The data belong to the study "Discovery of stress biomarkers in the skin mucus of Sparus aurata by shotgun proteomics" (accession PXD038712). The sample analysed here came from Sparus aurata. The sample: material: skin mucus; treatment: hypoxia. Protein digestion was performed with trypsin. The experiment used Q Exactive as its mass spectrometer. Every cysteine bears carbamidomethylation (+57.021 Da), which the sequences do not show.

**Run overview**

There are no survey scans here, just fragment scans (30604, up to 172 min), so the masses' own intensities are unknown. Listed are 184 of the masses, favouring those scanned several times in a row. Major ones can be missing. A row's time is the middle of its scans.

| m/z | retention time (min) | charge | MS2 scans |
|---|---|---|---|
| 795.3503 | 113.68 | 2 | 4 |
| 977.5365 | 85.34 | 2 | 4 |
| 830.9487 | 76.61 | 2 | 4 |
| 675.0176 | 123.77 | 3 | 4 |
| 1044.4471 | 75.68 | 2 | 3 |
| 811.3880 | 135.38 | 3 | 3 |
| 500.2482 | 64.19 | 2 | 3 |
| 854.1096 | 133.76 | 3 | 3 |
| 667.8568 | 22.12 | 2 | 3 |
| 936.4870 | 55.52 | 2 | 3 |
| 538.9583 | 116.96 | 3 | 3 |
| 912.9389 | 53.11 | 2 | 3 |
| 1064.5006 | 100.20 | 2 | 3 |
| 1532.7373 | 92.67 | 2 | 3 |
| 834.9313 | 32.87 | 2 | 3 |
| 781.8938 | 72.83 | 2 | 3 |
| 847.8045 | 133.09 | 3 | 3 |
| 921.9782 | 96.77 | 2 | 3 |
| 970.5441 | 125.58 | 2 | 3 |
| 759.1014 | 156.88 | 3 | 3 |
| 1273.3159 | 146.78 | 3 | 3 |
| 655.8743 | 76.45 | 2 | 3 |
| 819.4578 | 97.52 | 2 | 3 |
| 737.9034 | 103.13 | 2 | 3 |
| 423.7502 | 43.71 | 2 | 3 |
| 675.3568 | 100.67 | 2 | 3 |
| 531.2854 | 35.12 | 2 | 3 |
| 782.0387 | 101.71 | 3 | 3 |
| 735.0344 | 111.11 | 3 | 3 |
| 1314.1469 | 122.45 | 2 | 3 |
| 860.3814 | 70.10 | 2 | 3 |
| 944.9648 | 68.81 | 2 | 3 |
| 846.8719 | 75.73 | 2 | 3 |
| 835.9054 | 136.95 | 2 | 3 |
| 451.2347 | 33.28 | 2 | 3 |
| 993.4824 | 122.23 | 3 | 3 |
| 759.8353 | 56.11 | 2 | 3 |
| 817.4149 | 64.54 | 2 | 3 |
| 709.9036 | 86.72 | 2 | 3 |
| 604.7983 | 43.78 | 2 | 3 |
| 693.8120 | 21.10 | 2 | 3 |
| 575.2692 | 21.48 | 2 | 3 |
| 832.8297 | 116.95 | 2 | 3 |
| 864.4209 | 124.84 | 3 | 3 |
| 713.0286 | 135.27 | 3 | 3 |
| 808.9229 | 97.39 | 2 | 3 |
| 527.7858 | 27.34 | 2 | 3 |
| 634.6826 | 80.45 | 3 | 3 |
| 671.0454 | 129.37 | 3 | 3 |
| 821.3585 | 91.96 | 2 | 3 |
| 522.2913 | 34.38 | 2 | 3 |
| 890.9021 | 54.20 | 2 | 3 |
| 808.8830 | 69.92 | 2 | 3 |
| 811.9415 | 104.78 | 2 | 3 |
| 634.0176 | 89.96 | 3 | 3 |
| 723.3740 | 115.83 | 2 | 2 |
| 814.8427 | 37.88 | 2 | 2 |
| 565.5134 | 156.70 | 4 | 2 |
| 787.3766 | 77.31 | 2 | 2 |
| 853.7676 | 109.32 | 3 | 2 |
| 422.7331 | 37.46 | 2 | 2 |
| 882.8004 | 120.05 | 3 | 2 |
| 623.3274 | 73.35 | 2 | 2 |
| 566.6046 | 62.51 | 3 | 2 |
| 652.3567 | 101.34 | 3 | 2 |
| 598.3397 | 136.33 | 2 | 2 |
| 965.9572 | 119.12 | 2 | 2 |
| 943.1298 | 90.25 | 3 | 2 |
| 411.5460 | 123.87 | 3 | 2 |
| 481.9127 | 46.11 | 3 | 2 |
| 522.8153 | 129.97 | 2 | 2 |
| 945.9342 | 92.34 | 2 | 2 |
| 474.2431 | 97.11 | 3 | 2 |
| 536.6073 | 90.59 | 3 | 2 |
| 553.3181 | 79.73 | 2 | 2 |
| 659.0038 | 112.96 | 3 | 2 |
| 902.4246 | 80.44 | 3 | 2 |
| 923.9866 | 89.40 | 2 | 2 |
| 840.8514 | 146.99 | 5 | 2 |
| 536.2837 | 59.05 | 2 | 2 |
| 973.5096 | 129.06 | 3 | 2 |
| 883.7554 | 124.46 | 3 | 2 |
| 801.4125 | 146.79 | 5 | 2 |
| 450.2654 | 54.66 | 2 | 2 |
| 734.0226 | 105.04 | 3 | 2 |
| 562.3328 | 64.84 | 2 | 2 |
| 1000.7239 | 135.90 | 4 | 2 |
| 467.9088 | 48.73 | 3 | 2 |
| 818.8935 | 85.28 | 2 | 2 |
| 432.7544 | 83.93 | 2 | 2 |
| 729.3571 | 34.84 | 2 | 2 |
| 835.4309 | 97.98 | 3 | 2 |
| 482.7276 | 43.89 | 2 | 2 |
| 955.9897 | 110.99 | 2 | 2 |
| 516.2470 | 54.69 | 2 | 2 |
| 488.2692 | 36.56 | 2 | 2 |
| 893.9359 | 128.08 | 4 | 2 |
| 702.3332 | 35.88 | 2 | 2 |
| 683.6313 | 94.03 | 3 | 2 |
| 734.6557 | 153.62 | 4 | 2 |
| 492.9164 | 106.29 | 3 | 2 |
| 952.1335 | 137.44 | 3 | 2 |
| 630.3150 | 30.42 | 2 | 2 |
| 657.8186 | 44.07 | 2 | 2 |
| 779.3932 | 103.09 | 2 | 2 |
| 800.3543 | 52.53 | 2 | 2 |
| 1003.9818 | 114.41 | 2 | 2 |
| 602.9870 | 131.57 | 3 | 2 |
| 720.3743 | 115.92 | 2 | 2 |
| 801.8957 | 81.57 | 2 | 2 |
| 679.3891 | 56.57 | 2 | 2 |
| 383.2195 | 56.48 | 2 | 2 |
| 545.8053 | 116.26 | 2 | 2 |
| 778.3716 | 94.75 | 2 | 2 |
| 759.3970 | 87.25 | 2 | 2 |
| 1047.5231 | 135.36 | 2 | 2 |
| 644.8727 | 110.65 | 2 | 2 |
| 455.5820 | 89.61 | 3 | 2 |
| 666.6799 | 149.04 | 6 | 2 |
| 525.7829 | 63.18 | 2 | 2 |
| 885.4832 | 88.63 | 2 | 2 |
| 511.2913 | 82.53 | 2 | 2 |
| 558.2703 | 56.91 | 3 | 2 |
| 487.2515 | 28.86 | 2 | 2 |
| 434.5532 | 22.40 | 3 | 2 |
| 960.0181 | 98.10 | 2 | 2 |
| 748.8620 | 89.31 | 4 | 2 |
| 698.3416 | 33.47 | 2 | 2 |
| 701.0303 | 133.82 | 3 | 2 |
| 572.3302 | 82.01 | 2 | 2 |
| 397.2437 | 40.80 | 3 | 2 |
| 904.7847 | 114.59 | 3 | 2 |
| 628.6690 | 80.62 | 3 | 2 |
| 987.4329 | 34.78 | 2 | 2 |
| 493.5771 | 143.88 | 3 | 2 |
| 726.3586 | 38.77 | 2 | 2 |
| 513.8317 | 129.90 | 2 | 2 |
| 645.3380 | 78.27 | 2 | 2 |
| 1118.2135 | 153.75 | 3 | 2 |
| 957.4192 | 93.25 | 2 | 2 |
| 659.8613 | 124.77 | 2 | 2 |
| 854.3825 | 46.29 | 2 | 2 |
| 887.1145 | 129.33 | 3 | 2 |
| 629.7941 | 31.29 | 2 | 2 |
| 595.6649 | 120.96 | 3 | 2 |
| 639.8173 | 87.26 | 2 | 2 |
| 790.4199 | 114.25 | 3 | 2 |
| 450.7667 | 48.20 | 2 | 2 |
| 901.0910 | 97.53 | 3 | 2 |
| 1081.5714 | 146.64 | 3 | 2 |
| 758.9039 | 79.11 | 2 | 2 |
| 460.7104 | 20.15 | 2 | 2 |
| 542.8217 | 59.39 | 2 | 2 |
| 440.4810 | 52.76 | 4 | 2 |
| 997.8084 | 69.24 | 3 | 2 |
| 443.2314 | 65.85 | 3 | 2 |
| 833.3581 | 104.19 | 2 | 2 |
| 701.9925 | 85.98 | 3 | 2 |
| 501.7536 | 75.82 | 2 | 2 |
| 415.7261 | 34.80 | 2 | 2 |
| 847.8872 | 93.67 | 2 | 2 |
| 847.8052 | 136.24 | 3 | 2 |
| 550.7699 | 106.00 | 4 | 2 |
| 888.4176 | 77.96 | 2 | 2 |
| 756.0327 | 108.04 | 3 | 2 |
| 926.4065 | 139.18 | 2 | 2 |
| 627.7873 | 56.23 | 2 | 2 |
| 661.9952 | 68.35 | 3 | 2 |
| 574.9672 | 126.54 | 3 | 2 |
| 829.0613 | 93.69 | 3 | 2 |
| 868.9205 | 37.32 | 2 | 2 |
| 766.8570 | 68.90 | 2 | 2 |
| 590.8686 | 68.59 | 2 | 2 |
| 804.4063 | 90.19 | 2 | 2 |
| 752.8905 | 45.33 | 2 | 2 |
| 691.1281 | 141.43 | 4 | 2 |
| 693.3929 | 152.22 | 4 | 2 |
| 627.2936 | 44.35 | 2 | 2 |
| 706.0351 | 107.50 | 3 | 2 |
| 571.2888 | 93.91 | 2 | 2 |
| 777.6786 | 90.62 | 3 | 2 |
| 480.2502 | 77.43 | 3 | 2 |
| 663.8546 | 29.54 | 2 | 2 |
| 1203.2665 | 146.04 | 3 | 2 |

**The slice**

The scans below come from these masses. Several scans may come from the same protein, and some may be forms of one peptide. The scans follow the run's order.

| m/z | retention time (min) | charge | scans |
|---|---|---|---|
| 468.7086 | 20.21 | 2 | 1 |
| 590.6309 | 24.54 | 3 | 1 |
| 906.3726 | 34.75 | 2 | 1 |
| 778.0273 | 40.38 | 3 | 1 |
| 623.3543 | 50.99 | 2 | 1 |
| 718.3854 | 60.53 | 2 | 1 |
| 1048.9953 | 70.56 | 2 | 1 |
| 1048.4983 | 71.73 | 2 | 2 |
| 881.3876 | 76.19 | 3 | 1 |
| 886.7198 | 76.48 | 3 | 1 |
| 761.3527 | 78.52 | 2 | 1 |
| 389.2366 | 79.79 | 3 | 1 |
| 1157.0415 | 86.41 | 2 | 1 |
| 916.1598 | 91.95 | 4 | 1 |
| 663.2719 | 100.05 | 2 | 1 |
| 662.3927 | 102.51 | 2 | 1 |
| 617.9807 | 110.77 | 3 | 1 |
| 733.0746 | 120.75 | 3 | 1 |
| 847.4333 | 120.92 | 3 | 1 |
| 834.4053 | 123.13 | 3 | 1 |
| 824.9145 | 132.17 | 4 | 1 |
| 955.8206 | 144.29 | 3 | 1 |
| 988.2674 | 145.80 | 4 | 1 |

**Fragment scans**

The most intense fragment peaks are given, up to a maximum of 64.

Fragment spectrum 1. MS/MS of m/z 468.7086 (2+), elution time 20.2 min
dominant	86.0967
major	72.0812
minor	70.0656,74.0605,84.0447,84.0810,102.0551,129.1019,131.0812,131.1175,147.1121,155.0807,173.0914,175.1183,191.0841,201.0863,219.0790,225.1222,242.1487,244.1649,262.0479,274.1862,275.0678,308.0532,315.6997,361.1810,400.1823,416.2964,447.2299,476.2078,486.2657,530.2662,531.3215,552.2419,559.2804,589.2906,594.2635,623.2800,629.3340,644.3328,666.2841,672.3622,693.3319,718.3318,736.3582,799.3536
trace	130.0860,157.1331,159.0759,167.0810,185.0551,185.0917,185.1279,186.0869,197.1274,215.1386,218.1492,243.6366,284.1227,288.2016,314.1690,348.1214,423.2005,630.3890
Fragment assignments: 86.10 = Imm-L/I, 175.12 = y1, 102.06 = Imm-E, 191.08 = a2, 219.08 = b2, 155.08 = b2-64, 476.21 = y4, 361.18 = y3, 718.33 = y6, 84.04 = Imm-E-18, 589.29 = y5, 348.12 = b3, 284.12 = b3-64
Rank 1: M[Oxidation]AEIDADR (0.99)
Further peaks fit a co-eluting peptide: AEIAEM[Oxidation]TR/2 at m/z 468.73, with 201.09 = b2, 314.17 = b3, 423.20 = y3, 552.24 = y4, 623.28 = y5, 736.36 = y6

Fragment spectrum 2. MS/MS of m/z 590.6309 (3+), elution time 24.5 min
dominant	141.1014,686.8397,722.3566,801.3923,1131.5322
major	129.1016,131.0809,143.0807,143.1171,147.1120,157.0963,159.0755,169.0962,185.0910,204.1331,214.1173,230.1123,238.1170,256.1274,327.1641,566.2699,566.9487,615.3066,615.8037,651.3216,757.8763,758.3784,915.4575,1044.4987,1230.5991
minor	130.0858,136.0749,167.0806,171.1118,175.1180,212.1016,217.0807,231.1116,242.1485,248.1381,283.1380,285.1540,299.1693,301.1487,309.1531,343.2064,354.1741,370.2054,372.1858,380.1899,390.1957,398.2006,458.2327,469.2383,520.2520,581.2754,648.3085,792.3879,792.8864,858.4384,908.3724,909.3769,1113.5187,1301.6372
Fragment assignments: 1131.53 = y11, 801.39 = y17^2, 686.84 = y14^2, 141.10 = a2, 722.36 = y15^2, 169.10 = b2, 651.32 = y13^2, 129.10 = y1-18, 758.38 = y16^2 isotope, 256.13 = b3, 757.88 = y16^2, 204.13 = y2, 566.95 = y18^3, 566.27 = y11^2, 615.80 = y12^2, 214.12 = internal AAA, 915.46 = y9, 238.12 = b3-18, 327.16 = b4, 159.08 = internal SA, 185.09 = internal PS, 147.11 = y1, 1230.60 = y12, 230.11 = internal SAA, 131.08 = internal SA-28, 143.12 = internal AV-28, 143.08 = internal AA, 157.10 = internal PS-28, 615.31 = y6, 1044.50 = y10, 398.20 = b5, 212.10 = internal SAA-18, 372.19 = y4-18, 171.11 = internal AV, 301.15 = internal SAAA, 309.15 = b4-18, 130.09 = y1-17, 285.15 = internal AAAA, 167.08 = internal PS-18, 283.14 = internal PQG, 458.23 = y9^2, 1301.64 = y13, 299.17 = a4, 469.24 = b6, 792.89 = y17-17^2, 370.21 = a5, 390.20 = y4, 217.08 = internal SE, 1113.52 = y11-18, 792.39 = y17-18^2, 380.19 = b5-18, 242.15 = internal AAV, 858.44 = y8
Rank 1: APSAAAAVSEGSRPQGEGK (0.99)

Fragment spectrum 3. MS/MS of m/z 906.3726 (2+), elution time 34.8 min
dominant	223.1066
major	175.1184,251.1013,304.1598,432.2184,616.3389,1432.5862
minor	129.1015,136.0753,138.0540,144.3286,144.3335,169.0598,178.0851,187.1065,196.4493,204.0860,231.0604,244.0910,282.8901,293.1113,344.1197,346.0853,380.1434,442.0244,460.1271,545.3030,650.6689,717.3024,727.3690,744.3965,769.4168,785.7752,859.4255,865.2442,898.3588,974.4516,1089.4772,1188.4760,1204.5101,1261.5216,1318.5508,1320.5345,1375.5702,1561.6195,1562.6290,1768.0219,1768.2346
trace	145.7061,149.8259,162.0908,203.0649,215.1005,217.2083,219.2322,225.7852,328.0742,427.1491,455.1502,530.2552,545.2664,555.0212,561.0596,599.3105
Fragment assignments: 223.11 = a2, 1432.59 = y14, 616.34 = y5, 432.22 = y3, 251.10 = b2, 175.12 = y1, 304.16 = y2, 744.40 = y6, 136.08 = Imm-Y, 545.30 = y4, 1089.48 = y9, 1261.52 = y11, 974.45 = y8, 1318.55 = y12, 859.43 = y7, 1375.57 = y13, 1562.63 = y15 isotope, 1561.62 = y15, 727.37 = y6-17, 1204.51 = y10, 244.09 = internal DQ, 346.09 = internal DDD, 231.06 = internal DD, 293.11 = internal YE, 380.14 = b3, 599.31 = y5-17, 203.06 = internal DD-28
Rank 1: SYEGGGGDDDDQALQER (0.99)

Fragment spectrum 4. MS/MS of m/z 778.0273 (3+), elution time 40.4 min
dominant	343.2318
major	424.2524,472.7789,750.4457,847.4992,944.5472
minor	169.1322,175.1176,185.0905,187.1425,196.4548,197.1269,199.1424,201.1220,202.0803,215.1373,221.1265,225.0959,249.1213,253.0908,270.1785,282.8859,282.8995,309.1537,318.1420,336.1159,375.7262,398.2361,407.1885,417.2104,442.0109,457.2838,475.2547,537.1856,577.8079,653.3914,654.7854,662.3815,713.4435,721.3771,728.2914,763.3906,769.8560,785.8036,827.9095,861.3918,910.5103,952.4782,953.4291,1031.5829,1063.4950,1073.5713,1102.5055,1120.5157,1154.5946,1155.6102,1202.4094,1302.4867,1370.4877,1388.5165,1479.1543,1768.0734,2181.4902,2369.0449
Fragment assignments: 847.50 = y8, 472.78 = y9^2, 750.45 = y7, 424.25 = y8^2, 944.55 = y9, 1202.41 = b11, 375.73 = y7^2, 1370.49 = b13-18, 1031.58 = y10, 202.08 = b2, 1388.52 = b13, 537.19 = b10^2, 653.39 = y6, 309.15 = internal PPN
Rank 1: SNSQSDSHDDEVSPPPPNPVVK (0.85)

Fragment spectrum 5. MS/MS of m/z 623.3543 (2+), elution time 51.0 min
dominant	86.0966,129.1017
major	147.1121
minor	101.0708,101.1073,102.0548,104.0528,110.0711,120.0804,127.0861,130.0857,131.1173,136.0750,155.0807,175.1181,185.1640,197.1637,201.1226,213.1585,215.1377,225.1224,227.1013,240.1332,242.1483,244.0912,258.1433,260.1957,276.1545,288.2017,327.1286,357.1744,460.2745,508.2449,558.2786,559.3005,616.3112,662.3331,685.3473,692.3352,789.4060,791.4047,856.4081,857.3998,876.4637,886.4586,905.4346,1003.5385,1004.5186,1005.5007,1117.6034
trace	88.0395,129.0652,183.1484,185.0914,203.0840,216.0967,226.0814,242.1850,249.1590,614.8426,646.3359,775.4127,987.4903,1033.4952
Fragment assignments: 86.10 = Imm-L/I, 129.10 = y1-18, 147.11 = y1, 130.09 = y1-17, 101.07 = Imm-Q, 102.05 = Imm-E, 1004.52 = y9, 258.14 = y2-18, 1117.60 = y10, 876.46 = y8, 101.11 = a1, 276.15 = y2, 460.27 = y4, 662.33 = y6, 558.28 = y5-17, 559.30 = y10^2, 614.84 = prec-17^2, 88.04 = Imm-D, 242.19 = b2, 775.41 = y7, 987.49 = y9-17
Rank 1: KLQTISDALEK (0.99)

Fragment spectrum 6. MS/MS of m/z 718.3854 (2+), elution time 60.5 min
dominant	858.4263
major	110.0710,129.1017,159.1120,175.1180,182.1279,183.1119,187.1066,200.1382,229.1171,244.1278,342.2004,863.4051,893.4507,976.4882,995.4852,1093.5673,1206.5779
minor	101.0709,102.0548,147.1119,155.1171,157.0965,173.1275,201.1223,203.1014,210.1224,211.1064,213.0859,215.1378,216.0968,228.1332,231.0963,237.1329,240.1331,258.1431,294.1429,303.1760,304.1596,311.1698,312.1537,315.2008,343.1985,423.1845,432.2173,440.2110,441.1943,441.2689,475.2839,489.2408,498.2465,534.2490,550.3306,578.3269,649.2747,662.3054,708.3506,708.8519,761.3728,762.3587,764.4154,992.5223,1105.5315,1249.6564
Fragment assignments: 858.43 = y8, 110.07 = Imm-H, 229.12 = b2, 342.20 = b3, 995.49 = y9, 175.12 = y1, 498.25 = y9^2, 201.12 = a2, 578.33 = b5, 489.24 = y9-18^2, 102.05 = Imm-E, 303.18 = y3, 211.11 = b2-18, 441.27 = b4, 550.33 = a5, 761.37 = y7, 662.31 = y6, 432.22 = y4
Rank 1: DLLVHPVTEEGAR (0.90)
Further peaks fit a co-eluting peptide: QVTELTIDTEER/2 at m/z 717.36, with 228.13 = b2, 304.16 = y2, 534.25 = y4, 649.27 = y5, 762.36 = y6, 863.41 = y7, 976.49 = y8, 1105.53 = y9, 1206.58 = y10

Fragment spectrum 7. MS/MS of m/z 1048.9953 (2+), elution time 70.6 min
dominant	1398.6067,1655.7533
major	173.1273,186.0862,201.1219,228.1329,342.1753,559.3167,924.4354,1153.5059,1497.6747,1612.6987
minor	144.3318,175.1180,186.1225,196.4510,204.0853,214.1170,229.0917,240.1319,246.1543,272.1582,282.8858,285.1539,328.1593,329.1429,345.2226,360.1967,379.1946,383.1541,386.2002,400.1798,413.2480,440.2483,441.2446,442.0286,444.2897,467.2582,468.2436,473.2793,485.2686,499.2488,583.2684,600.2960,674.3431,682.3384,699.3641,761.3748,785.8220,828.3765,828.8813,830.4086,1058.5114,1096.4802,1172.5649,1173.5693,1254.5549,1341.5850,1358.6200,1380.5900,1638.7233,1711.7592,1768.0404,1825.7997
Fragment assignments: 1398.61 = y14, 559.32 = y5, 1612.70 = y16, 1153.51 = y11, 173.13 = a2, 201.12 = b2, 924.44 = y8, 1497.67 = y15, 186.09 = internal AN, 386.20 = b4, 444.29 = y4, 1254.55 = y12, 1341.59 = y13, 485.27 = b5, 285.15 = internal VAN, 1096.48 = y10, 674.34 = y6, 186.12 = internal NV-28, 400.18 = internal ANVD, 175.12 = y1, 761.37 = y7, 272.16 = b3, 246.15 = y2, 345.22 = y3, 214.12 = internal NV, 468.24 = b5-17, 1711.76 = y17, 329.14 = internal NVD, 1380.59 = y14-18, 699.36 = b7, 600.30 = b6, 467.26 = b5-18, 1058.51 = b12, 583.27 = b6-17, 682.34 = b7-17, 1825.80 = y18
Rank 1: TVANVDVGSTGGDYSN[Deamidated]DVVAR (0.99)

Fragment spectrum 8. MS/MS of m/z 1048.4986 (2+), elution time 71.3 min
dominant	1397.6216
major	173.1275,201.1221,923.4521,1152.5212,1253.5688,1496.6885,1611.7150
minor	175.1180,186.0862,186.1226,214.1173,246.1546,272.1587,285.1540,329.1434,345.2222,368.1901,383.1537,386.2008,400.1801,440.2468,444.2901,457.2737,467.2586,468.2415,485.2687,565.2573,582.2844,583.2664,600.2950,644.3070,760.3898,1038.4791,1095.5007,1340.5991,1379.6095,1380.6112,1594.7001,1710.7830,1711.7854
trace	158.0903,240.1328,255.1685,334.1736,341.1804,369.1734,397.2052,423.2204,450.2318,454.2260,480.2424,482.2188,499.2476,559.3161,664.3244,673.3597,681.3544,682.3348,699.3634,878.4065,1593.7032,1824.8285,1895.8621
Relative to scan 7, the neutral mass is about 0.99 Da lighter. Recurring here: that scan's b5, b6, b7, y1, y2, y3, y4 and y5. Moved by the same mass: that scan's y6 to 673.36, y7 to 760.39, y8 to 923.45, y10 to 1095.50, y11 to 1152.52.
Fragment assignments: 1397.62 = y14, 1611.72 = y16, 1152.52 = y11, 1496.69 = y15, 923.45 = y8, 173.13 = a2, 201.12 = b2, 1253.57 = y12, 1340.60 = y13, 400.18 = internal ANVD, 386.20 = b4, 186.09 = internal AN, 444.29 = y4, 485.27 = b5, 600.30 = b6, 1095.50 = y10, 246.15 = y2, 285.15 = internal VAN, 760.39 = y7, 345.22 = y3, 329.14 = internal NVD, 175.12 = y1, 468.24 = b5-17, 272.16 = b3, 1711.79 = y17 isotope, 214.12 = internal NV, 1710.78 = y17, 582.28 = b6-18, 583.27 = b6-17, 1038.48 = y9, 1380.61 = y14-18 isotope, 1379.61 = y14-18, 467.26 = b5-18, 368.19 = b4-18, 457.27 = a5, 186.12 = internal NV-28, 1594.70 = y16-17, 699.36 = b7, 682.33 = b7-17, 369.17 = b4-17, 673.36 = y6, 1824.83 = y18, 681.35 = b7-18, 559.32 = y5, 1895.86 = y19, 158.09 = y1-17, 1593.70 = y16-18
Rank 1: TVANVDVGSTGGDYSNDVVAR (0.99)

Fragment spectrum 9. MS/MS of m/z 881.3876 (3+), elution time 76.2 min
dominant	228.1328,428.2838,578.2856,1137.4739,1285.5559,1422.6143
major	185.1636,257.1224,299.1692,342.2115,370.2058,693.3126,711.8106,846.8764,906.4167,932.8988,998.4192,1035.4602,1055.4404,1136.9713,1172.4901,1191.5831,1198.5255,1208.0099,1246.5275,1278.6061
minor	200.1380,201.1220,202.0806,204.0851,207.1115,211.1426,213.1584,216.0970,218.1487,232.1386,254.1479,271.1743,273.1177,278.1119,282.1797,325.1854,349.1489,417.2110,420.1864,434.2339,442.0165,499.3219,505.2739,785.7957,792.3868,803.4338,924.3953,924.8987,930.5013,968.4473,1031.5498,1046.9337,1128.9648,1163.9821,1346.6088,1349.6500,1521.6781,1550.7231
Fragment assignments: 578.29 = y6, 1285.56 = y12, 228.13 = b3, 1137.47 = y21^2 isotope, 1422.61 = y13, 299.17 = b4, 342.21 = a5, 1055.44 = y20^2, 932.90 = y18^2, 693.31 = y7, 998.42 = y19^2, 846.88 = y16^2, 1136.97 = y21^2, 1172.49 = y22^2, 1198.53 = y11, 711.81 = y13^2, 906.42 = y9, 1208.01 = y23^2, 1035.46 = y10, 370.21 = b5, 271.17 = a4, 278.11 = internal YN, 1046.93 = y20-17^2, 349.15 = internal AYN, 1163.98 = y22-17^2, 200.14 = a3, 417.21 = y4-17, 924.90 = y18-17^2 isotope, 420.19 = internal AAYN, 1521.68 = y14, 232.14 = y2, 434.23 = y4, 924.40 = y18-17^2
Rank 1: GGIAAYNMGDGNVHSYENVDGSTTGR (0.99)

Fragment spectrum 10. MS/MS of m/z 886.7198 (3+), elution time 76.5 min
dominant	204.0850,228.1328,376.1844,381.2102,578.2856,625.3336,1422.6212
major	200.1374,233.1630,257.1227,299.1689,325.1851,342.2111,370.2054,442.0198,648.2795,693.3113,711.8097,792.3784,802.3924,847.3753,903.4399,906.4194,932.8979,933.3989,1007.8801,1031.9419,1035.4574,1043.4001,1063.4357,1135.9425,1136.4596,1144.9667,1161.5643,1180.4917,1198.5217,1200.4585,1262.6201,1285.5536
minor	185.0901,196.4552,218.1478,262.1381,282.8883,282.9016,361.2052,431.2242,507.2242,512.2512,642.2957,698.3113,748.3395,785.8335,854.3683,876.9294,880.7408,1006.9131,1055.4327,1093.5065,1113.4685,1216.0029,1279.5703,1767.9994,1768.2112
Relative to scan 9, this peptide measures about 16.00 Da heavier. The peaks in common include that scan's y7, y9, y10, y11, y12, y13, y13^2 and y18^2. Shifted by that mass, divided by the ion's charge: scan 9's y20^2 to 1063.44, y21^2 to 1144.97, y22^2 to 1180.49, y23^2 to 1216.00.
Fragment assignments: 578.29 = y6, 228.13 = b3, 1422.62 = y13, 693.31 = y7, 299.17 = b4, 1144.97 = y21^2, 1285.55 = y12, 1180.49 = y22^2, 1063.44 = y20^2, 342.21 = a5, 933.40 = y18^2 isotope, 1035.46 = y10, 1136.46 = y21-17^2, 200.14 = a3, 711.81 = y13^2, 932.90 = y18^2, 370.21 = b5, 792.38 = y8, 906.42 = y9, 1198.52 = y11, 1216.00 = y23^2
Rank 1: GGIAAYNM[Oxidation]GDGNVHSYENVDGSTTGR (0.99)

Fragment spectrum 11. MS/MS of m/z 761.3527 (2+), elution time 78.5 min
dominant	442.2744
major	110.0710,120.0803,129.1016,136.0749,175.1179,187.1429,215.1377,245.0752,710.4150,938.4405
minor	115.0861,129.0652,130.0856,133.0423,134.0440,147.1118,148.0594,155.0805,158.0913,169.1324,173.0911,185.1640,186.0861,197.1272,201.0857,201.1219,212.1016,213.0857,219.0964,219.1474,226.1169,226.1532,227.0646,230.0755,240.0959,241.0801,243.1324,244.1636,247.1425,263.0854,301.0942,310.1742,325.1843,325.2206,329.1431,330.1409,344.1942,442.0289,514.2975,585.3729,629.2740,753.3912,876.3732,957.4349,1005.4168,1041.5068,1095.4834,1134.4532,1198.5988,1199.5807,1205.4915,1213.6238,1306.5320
Fragment assignments: 175.12 = y1, 187.14 = a2, 215.14 = b2, 197.13 = b2-18, 1306.53 = y11, 1005.42 = y8, 876.37 = y7, 1134.45 = y9, 158.09 = y1-17, 1205.49 = y10
Rank 1: TLTAEEAEEEWGR at M+1 (0.99)

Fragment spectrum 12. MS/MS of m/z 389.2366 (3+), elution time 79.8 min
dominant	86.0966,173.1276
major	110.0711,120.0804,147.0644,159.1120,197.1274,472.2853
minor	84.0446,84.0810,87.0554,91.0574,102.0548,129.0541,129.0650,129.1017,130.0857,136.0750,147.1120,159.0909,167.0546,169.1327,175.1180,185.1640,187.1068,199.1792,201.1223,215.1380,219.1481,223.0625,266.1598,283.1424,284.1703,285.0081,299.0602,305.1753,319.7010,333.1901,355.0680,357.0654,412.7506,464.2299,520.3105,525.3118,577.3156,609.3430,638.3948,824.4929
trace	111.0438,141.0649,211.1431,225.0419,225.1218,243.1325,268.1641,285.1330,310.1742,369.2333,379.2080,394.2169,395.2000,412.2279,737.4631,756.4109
Fragment assignments: 86.10 = Imm-L/I, 110.07 = Imm-H, 638.39 = y5, 84.08 = Imm-K-17, 129.10 = y1-18, 147.11 = y1, 84.04 = Imm-E-18, 525.31 = y4, 412.75 = y7^2, 284.17 = y2, 130.09 = y1-17, 215.14 = a2, 102.05 = a1, 319.70 = y5^2, 266.16 = y2-18, 824.49 = y7, 394.22 = y3-18, 412.23 = y3, 243.13 = b2, 737.46 = y6, 379.21 = internal LQH, 225.12 = b2-18, 369.23 = y6^2, 395.20 = y3-17
Rank 1: ELVSVLLQHK (0.99)

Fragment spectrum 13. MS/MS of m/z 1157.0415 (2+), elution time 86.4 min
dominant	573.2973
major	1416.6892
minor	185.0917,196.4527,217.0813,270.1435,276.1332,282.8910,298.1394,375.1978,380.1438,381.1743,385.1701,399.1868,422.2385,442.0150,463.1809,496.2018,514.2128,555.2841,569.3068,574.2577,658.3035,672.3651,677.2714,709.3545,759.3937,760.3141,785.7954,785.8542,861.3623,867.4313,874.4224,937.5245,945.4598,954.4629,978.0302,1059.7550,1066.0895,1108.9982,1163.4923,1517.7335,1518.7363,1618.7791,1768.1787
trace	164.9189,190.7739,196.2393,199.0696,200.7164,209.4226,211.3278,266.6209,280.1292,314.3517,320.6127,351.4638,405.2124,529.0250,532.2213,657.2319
Fragment assignments: 573.30 = y6, 1416.69 = y15, 759.39 = y8, 874.42 = y9, 1618.78 = y17, 298.14 = b3-18, 1518.74 = y16 isotope, 1517.73 = y16, 514.21 = b5-18, 672.37 = y7, 945.46 = y10, 185.09 = internal PS, 375.20 = y4, 217.08 = b2, 555.28 = y6-18, 677.27 = b6-18, 399.19 = b4-18, 380.14 = internal TDY, 532.22 = b5, 199.07 = b2-18
Rank 1: ESVTDYTTPSSSLADSVPTGGNK (0.99)

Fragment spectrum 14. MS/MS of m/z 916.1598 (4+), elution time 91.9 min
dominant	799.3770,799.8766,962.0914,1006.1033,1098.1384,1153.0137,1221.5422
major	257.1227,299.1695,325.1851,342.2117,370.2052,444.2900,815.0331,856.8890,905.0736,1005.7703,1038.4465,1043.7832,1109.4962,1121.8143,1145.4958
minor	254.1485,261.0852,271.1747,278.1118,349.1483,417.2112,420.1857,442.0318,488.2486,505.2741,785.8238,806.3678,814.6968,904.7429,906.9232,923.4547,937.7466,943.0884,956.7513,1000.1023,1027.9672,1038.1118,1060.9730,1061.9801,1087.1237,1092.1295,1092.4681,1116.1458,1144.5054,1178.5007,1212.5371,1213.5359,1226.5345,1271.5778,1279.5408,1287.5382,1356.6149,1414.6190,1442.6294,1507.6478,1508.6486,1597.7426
Relative to scan 9, the neutral mass is about 1019.47 Da heavier. Recurring here: that scan's b4 and b5. Shifted by that mass, divided by the ion's charge: scan 9's y6 to 1597.74 (y15 here), y13^2 to 1221.54 (y22^2 here), y16^2 to 1356.61 (y25^2 here), y18^2 to 1442.63 (y27^2 here).
Fragment assignments: 799.88 = y15^2 isotope, 1006.10 = y28^3 isotope, 799.38 = y15^2, 1153.01 = y21^2, 1221.54 = y22^2, 962.09 = y27^3, 1098.14 = y30^3, 444.29 = y4, 299.17 = b4, 1043.78 = y29^3, 342.21 = a5, 905.07 = y25^3 isotope, 1121.81 = y31^3, 1005.77 = y28^3, 1109.50 = y20^2, 1145.50 = y32^3, 370.21 = b5, 856.89 = y16^2, 815.03 = y22^3 isotope, 271.17 = a4, 278.11 = internal YN, 1027.97 = y19^2, 904.74 = y25^3, 1356.61 = y25^2, 923.45 = y8, 1442.63 = y27^2, 814.70 = y22^3, 349.15 = internal AYN, 1144.51 = y21-17^2, 1212.54 = y22-18^2, 420.19 = internal AAYN, 1597.74 = y15, 943.09 = y26^3
Rank 1: GGIAAYNMGDGNVHSYENVDGSTTGRDYSNDVVAR (0.90)

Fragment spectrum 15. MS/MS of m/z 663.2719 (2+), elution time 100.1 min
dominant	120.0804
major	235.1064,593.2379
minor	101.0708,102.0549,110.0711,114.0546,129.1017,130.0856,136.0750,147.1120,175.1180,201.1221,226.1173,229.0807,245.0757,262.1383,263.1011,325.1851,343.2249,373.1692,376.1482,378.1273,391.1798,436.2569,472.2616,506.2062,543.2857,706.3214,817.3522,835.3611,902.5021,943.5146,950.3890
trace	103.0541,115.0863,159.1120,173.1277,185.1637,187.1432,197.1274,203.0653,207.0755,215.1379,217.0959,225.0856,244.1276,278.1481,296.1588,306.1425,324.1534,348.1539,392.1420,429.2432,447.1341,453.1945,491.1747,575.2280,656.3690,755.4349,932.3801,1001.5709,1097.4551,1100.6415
Fragment assignments: 120.08 = Imm-F, 235.11 = internal DF-28, 593.24 = y5, 950.39 = y8, 114.05 = b1, 129.10 = y1-18, 263.10 = internal DF, 378.13 = internal DFD, 147.11 = y1, 262.14 = y2, 706.32 = y6, 229.08 = b2, 835.36 = y7, 245.08 = internal DE, 506.21 = y4, 130.09 = y1-17, 373.17 = y3-18, 102.05 = Imm-E, 391.18 = y3, 201.12 = internal LS, 376.15 = b3, 817.35 = y7-18, 348.15 = a3, 392.14 = internal FDE, 932.38 = y8-18, 447.13 = internal SDED, 491.17 = b4, 575.23 = y5-18, 1097.46 = y9, 173.13 = internal LS-28, 203.07 = internal SD, 244.13 = y2-18
Rank 1: [Acetyl]-ADFDELSDEDK (0.99)

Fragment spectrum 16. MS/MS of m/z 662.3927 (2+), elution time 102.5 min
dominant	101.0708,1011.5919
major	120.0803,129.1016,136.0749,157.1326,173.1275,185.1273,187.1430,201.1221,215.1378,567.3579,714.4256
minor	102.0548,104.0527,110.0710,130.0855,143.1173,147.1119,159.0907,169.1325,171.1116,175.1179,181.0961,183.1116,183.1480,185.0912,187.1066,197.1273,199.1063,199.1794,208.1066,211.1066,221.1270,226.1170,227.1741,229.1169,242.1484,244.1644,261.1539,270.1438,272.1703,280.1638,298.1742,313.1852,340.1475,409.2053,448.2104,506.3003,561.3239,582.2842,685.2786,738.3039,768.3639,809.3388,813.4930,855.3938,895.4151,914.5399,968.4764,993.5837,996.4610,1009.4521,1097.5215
Fragment assignments: 1011.59 = y9, 101.07 = Imm-Q, 120.08 = Imm-F, 567.36 = y5, 157.13 = a2, 185.13 = b2, 714.43 = y6, 561.32 = y10-18^2, 272.17 = y2, 175.12 = y1, 914.54 = y8, 313.19 = b3, 813.49 = y7, 298.17 = internal PTV, 280.16 = internal PTV-18, 506.30 = y9^2, 993.58 = y9-18
Rank 1: ALQPTVFPVVPR (0.99)
Further peaks fit a co-eluting peptide: EVELSWSSFNK/2 at m/z 663.32, with 147.11 = y1, 229.12 = b2, 261.15 = y2, 582.28 = y5, 768.36 = y6, 855.39 = y7, 968.48 = y8, 1097.52 = y9

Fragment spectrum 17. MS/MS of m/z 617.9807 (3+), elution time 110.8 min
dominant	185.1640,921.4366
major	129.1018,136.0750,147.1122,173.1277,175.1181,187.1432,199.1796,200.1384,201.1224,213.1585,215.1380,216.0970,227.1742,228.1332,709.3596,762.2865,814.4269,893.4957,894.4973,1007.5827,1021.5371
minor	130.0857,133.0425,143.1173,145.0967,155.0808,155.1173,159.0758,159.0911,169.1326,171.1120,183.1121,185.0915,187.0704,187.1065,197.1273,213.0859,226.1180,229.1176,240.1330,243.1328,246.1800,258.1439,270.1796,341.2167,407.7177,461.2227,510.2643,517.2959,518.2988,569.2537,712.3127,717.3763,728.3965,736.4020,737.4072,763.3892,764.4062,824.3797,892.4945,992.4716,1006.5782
Fragment assignments: 921.44 = y8, 200.14 = a2, 709.36 = y6, 228.13 = b2, 175.12 = y1, 341.22 = b3, 728.40 = b7, 824.38 = y7, 461.22 = y8^2, 992.47 = y9, 510.26 = y4
Rank 1: NILSSVNMAPDAQFSTR at M+1 (0.90); or VEGPDVDVNLPGADIDVK (0.10)

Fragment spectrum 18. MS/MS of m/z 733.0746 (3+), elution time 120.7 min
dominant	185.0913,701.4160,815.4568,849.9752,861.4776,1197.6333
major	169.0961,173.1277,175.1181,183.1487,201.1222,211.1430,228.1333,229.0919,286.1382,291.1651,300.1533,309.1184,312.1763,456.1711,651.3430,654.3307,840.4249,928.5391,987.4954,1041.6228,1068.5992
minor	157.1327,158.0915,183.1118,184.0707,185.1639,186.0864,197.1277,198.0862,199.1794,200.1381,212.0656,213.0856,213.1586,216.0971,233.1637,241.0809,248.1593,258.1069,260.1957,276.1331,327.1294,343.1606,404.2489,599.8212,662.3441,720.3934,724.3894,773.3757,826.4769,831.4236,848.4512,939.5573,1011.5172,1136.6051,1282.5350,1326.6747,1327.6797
Fragment assignments: 701.42 = y7, 815.46 = y8, 185.09 = b2-18, 928.54 = y9, 1041.62 = y10, 286.14 = b3-18, 291.17 = y3, 404.25 = y4
Rank 1: TTTPSTPAVSNVLINPSLIGSK (0.90)
Further peaks fit a co-eluting peptide: NNEDVNAIEPLFSVNIDHR/3 at m/z 732.69, with 175.12 = y1, 229.09 = b2, 312.18 = y2, 654.33 = y5, 840.42 = y7, 987.50 = y8, 1197.63 = y10, 1326.67 = y11

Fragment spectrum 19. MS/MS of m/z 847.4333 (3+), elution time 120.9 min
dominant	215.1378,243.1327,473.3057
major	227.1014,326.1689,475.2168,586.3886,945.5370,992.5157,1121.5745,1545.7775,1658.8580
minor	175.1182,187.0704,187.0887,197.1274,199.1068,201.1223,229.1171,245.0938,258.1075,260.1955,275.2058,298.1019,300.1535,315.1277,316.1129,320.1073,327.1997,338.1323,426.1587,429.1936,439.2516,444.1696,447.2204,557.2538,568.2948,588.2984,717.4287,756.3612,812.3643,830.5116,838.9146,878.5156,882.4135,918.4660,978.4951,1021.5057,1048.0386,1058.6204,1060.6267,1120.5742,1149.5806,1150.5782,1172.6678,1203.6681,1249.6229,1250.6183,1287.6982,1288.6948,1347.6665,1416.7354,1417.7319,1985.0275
Fragment assignments: 473.31 = y4, 215.14 = a2, 243.13 = b2, 992.52 = y17^2, 326.17 = internal PEV, 945.54 = y8, 227.10 = internal PE, 1658.86 = y14, 1545.78 = y13, 586.39 = y5, 315.13 = internal GEQ, 300.15 = b3, 187.07 = internal EG, 327.20 = internal PTK, 717.43 = y6, 199.11 = internal PT, 830.51 = y7, 1416.74 = y12, 1417.73 = y12 isotope, 229.12 = internal EV, 429.19 = b4, 444.17 = internal EGEQ, 201.12 = internal EV-28, 1172.67 = y10, 882.41 = b8, 1048.04 = y18-17^2, 1149.58 = y20^2, 557.25 = b5, 1058.62 = y9, 298.10 = internal EGE-18, 1288.69 = y11 isotope, 568.29 = internal PEVLE, 1287.70 = y11, 439.25 = internal PEVL, 316.11 = internal EGE, 258.11 = internal EQ, 275.21 = y2
Rank 1: IEGEQPEVLEEDNLDLMLPTKK (0.99)

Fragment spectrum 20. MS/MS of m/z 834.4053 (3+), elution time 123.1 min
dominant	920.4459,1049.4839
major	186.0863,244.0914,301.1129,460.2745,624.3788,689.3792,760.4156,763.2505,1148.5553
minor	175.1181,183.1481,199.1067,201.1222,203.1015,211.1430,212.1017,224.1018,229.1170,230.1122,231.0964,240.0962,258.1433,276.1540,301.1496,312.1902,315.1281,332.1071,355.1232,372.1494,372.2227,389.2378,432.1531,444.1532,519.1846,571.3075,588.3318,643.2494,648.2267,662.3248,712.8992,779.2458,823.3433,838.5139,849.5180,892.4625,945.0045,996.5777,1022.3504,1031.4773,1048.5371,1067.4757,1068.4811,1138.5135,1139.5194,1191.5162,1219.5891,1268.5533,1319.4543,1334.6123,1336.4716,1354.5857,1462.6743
Fragment assignments: 624.38 = y6, 175.12 = y1, 996.58 = y10, 838.51 = y8, 231.10 = b2, 203.10 = a2, 1191.52 = b9, 823.34 = b14-18^2
Rank 1: TEYFTHHFQGPCGTTLPPALAR (0.90)
Further peaks fit a co-eluting peptide: NADMSEDM[Oxidation]QQDAVECATQALEK/3 at m/z 834.01, with 186.09 = b2, 276.15 = y2, 301.11 = b3, 389.24 = y3, 432.15 = b4, 460.27 = y4, 519.18 = b5, 588.33 = y5, 648.23 = b6, 689.38 = y6, 760.42 = y7, 763.25 = b7, 920.45 = y8, 1049.48 = y9, 1148.56 = y10, 1219.59 = y11, 1334.61 = y12, 1462.67 = y13

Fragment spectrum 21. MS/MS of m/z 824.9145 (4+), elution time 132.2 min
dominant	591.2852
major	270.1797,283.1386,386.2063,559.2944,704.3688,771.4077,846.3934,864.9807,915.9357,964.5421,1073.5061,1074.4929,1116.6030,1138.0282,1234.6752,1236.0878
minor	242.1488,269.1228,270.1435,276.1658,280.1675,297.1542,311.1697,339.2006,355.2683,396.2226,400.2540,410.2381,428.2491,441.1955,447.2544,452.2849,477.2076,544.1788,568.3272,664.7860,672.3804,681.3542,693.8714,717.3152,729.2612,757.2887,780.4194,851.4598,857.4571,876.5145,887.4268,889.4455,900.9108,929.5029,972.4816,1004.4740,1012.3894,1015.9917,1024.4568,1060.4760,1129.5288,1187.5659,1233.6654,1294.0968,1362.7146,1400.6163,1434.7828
Fragment assignments: 270.18 = internal VLG, 915.94 = y16^2, 1138.03 = y20^2, 386.21 = y6^2, 771.41 = y6, 1073.51 = y19^2, 1236.09 = y22^2, 1015.99 = y18^2, 972.48 = y17^2, 280.17 = y4^2, 410.24 = b5-18, 242.15 = b3, 311.17 = b4-18, 441.20 = internal DPVE, 428.25 = b5, 887.43 = y15^2, 400.25 = a5, 1187.57 = y21^2
Rank 1: LGASVLGIDPVEDSIGTAQLHSSYDPDLRDR (0.90)

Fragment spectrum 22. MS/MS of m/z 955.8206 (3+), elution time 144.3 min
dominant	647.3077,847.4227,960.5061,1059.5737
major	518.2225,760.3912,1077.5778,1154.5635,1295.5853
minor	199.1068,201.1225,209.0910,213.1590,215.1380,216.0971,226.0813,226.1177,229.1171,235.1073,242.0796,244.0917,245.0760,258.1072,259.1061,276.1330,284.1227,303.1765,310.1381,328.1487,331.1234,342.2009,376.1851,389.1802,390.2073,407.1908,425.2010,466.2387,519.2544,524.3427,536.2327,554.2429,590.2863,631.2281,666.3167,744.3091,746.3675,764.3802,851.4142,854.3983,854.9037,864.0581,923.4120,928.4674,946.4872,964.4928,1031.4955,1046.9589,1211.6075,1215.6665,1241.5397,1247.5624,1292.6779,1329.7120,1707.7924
Fragment assignments: 647.31 = y6, 1059.57 = y10, 847.42 = y8, 960.51 = y9, 760.39 = y7, 1077.58 = b10, 328.15 = internal PTE, 536.23 = b5-18, 390.21 = y3, 590.29 = y5, 201.12 = internal LS, 310.14 = internal PTE-18, 519.25 = y4, 964.49 = b9, 199.11 = a2, 1215.67 = y12, 425.20 = b4, 258.11 = internal GAE, 554.24 = b5, 1329.71 = y13, 407.19 = b4-18, 244.09 = internal QD, 209.09 = b2-18, 764.38 = b7, 216.10 = internal SQ, 213.16 = internal VL, 1292.68 = b12, 851.41 = b8, 1707.79 = b16, 303.18 = y2, 946.49 = b9-18, 331.12 = internal SQD, 524.34 = internal PLSLL, 245.08 = internal DE, 746.37 = b7-18
Rank 1: EPPTEPLSLLSQDENGVVLSLGAESQR (0.98)

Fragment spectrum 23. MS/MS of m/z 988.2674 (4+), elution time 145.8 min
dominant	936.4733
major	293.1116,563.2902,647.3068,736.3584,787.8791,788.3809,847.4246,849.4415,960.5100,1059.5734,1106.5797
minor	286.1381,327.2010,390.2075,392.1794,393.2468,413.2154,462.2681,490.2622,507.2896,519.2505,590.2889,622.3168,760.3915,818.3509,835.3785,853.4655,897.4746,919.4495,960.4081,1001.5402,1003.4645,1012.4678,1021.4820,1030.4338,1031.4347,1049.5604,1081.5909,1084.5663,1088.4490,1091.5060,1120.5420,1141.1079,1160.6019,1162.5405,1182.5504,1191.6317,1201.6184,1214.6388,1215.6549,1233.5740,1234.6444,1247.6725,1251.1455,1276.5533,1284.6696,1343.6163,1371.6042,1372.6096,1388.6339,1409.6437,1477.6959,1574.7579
Against scan 22, this peptide measures about 1084.60 Da heavier. Shared peaks include that scan's y4, y5, y6, y7, y8, y9, y10 and y12.
Fragment assignments: 647.31 = y6, 293.11 = b2, 847.42 = y8, 960.51 = y9, 1059.57 = y10, 1081.59 = b19^2, 760.39 = y7, 392.18 = b3, 519.25 = y4, 1215.65 = y12, 390.21 = y3, 590.29 = y5, 1214.64 = b10
Rank 1: YEVPDVLIREPPTEPLSLLSQDENGVVLSLGAESQR (0.90)

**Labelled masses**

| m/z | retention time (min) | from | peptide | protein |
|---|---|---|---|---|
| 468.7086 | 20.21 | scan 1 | M[Oxidation]AEIDADR | Lysozyme g (A0A671VMJ6) |
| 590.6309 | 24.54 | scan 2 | APSAAAAVSEGSRPQGEGK | PRRC2C |
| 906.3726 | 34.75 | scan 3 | SYEGGGGDDDDQALQER | Caldesmon 1b (A0A671WYI9) |
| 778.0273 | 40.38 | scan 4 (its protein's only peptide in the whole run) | SNSQSDSHDDEVSPPPPNPVVK | PRKAR1B (rests on one peptide) |
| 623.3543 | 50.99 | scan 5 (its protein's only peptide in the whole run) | KLQTISDALEK | GLB1 (rests on one peptide) |
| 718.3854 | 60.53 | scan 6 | DLLVHPVTEEGAR | GANAB |
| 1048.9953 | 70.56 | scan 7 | TVANVDVGSTGGDYSN[Deamidated]DVVAR | Lysozyme g (A0A671VMJ6) |
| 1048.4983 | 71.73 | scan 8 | TVANVDVGSTGGDYSNDVVAR | Lysozyme g (A0A671VMJ6) |
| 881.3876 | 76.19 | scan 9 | GGIAAYNMGDGNVHSYENVDGSTTGR | a variant or close relative of Lysozyme g (A0A671VMJ6) |
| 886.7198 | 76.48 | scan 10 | GGIAAYNM[Oxidation]GDGNVHSYENVDGSTTGR | a variant or close relative of Lysozyme g (A0A671VMJ6) |
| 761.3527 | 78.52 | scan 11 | TLTAEEAEEEWGR at M+1 | GTF2F1 |
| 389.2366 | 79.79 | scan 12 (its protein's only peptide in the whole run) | ELVSVLLQHK | ACBD6 (rests on one peptide) |
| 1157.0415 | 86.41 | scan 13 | ESVTDYTTPSSSLADSVPTGGNK | PRRC2C |
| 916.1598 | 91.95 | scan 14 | GGIAAYNMGDGNVHSYENVDGSTTGRDYSNDVVAR | a variant or close relative of Lysozyme g (A0A671VMJ6) |
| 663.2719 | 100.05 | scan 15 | [Acetyl]-ADFDELSDEDK | capza1a |
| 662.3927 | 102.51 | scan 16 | ALQPTVFPVVPR | ACSL1 |
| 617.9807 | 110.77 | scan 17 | NILSSVNMAPDAQFSTR at M+1 | GANAB |
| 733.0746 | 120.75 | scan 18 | TTTPSTPAVSNVLINPSLIGSK | TAF9 |
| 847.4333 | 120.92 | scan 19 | IEGEQPEVLEEDNLDLMLPTKK | EIF2S2 |
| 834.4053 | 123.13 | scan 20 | TEYFTHHFQGPCGTTLPPALAR | sirt5b |
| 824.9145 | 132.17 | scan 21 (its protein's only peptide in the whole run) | LGASVLGIDPVEDSIGTAQLHSSYDPDLRDR | COQ3 (rests on one peptide) |
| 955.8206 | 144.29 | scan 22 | EPPTEPLSLLSQDENGVVLSLGAESQR | GANAB |
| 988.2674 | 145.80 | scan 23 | YEVPDVLIREPPTEPLSLLSQDENGVVLSLGAESQR | GANAB |

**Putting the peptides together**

- Scans 1, 7, 8, 9, 10 and 14: 4 peptides of Lysozyme g (LOC115585860, A0A671VMJ6) or of its close relatives.
- Scans 2 and 13: 2 peptides of Proline rich coiled-coil 2C (PRRC2C, A0A671UYW5). These scans cover residues 1101-1119 and 2130-2152 of its 2856 residues.
- Scans 6, 17, 22 and 23: 4 peptides of Neutral alpha-glucosidase AB (GANAB, A0A671WPC5). These scans cover residues 106-141, 759-771 and 877-893 of its 951 residues.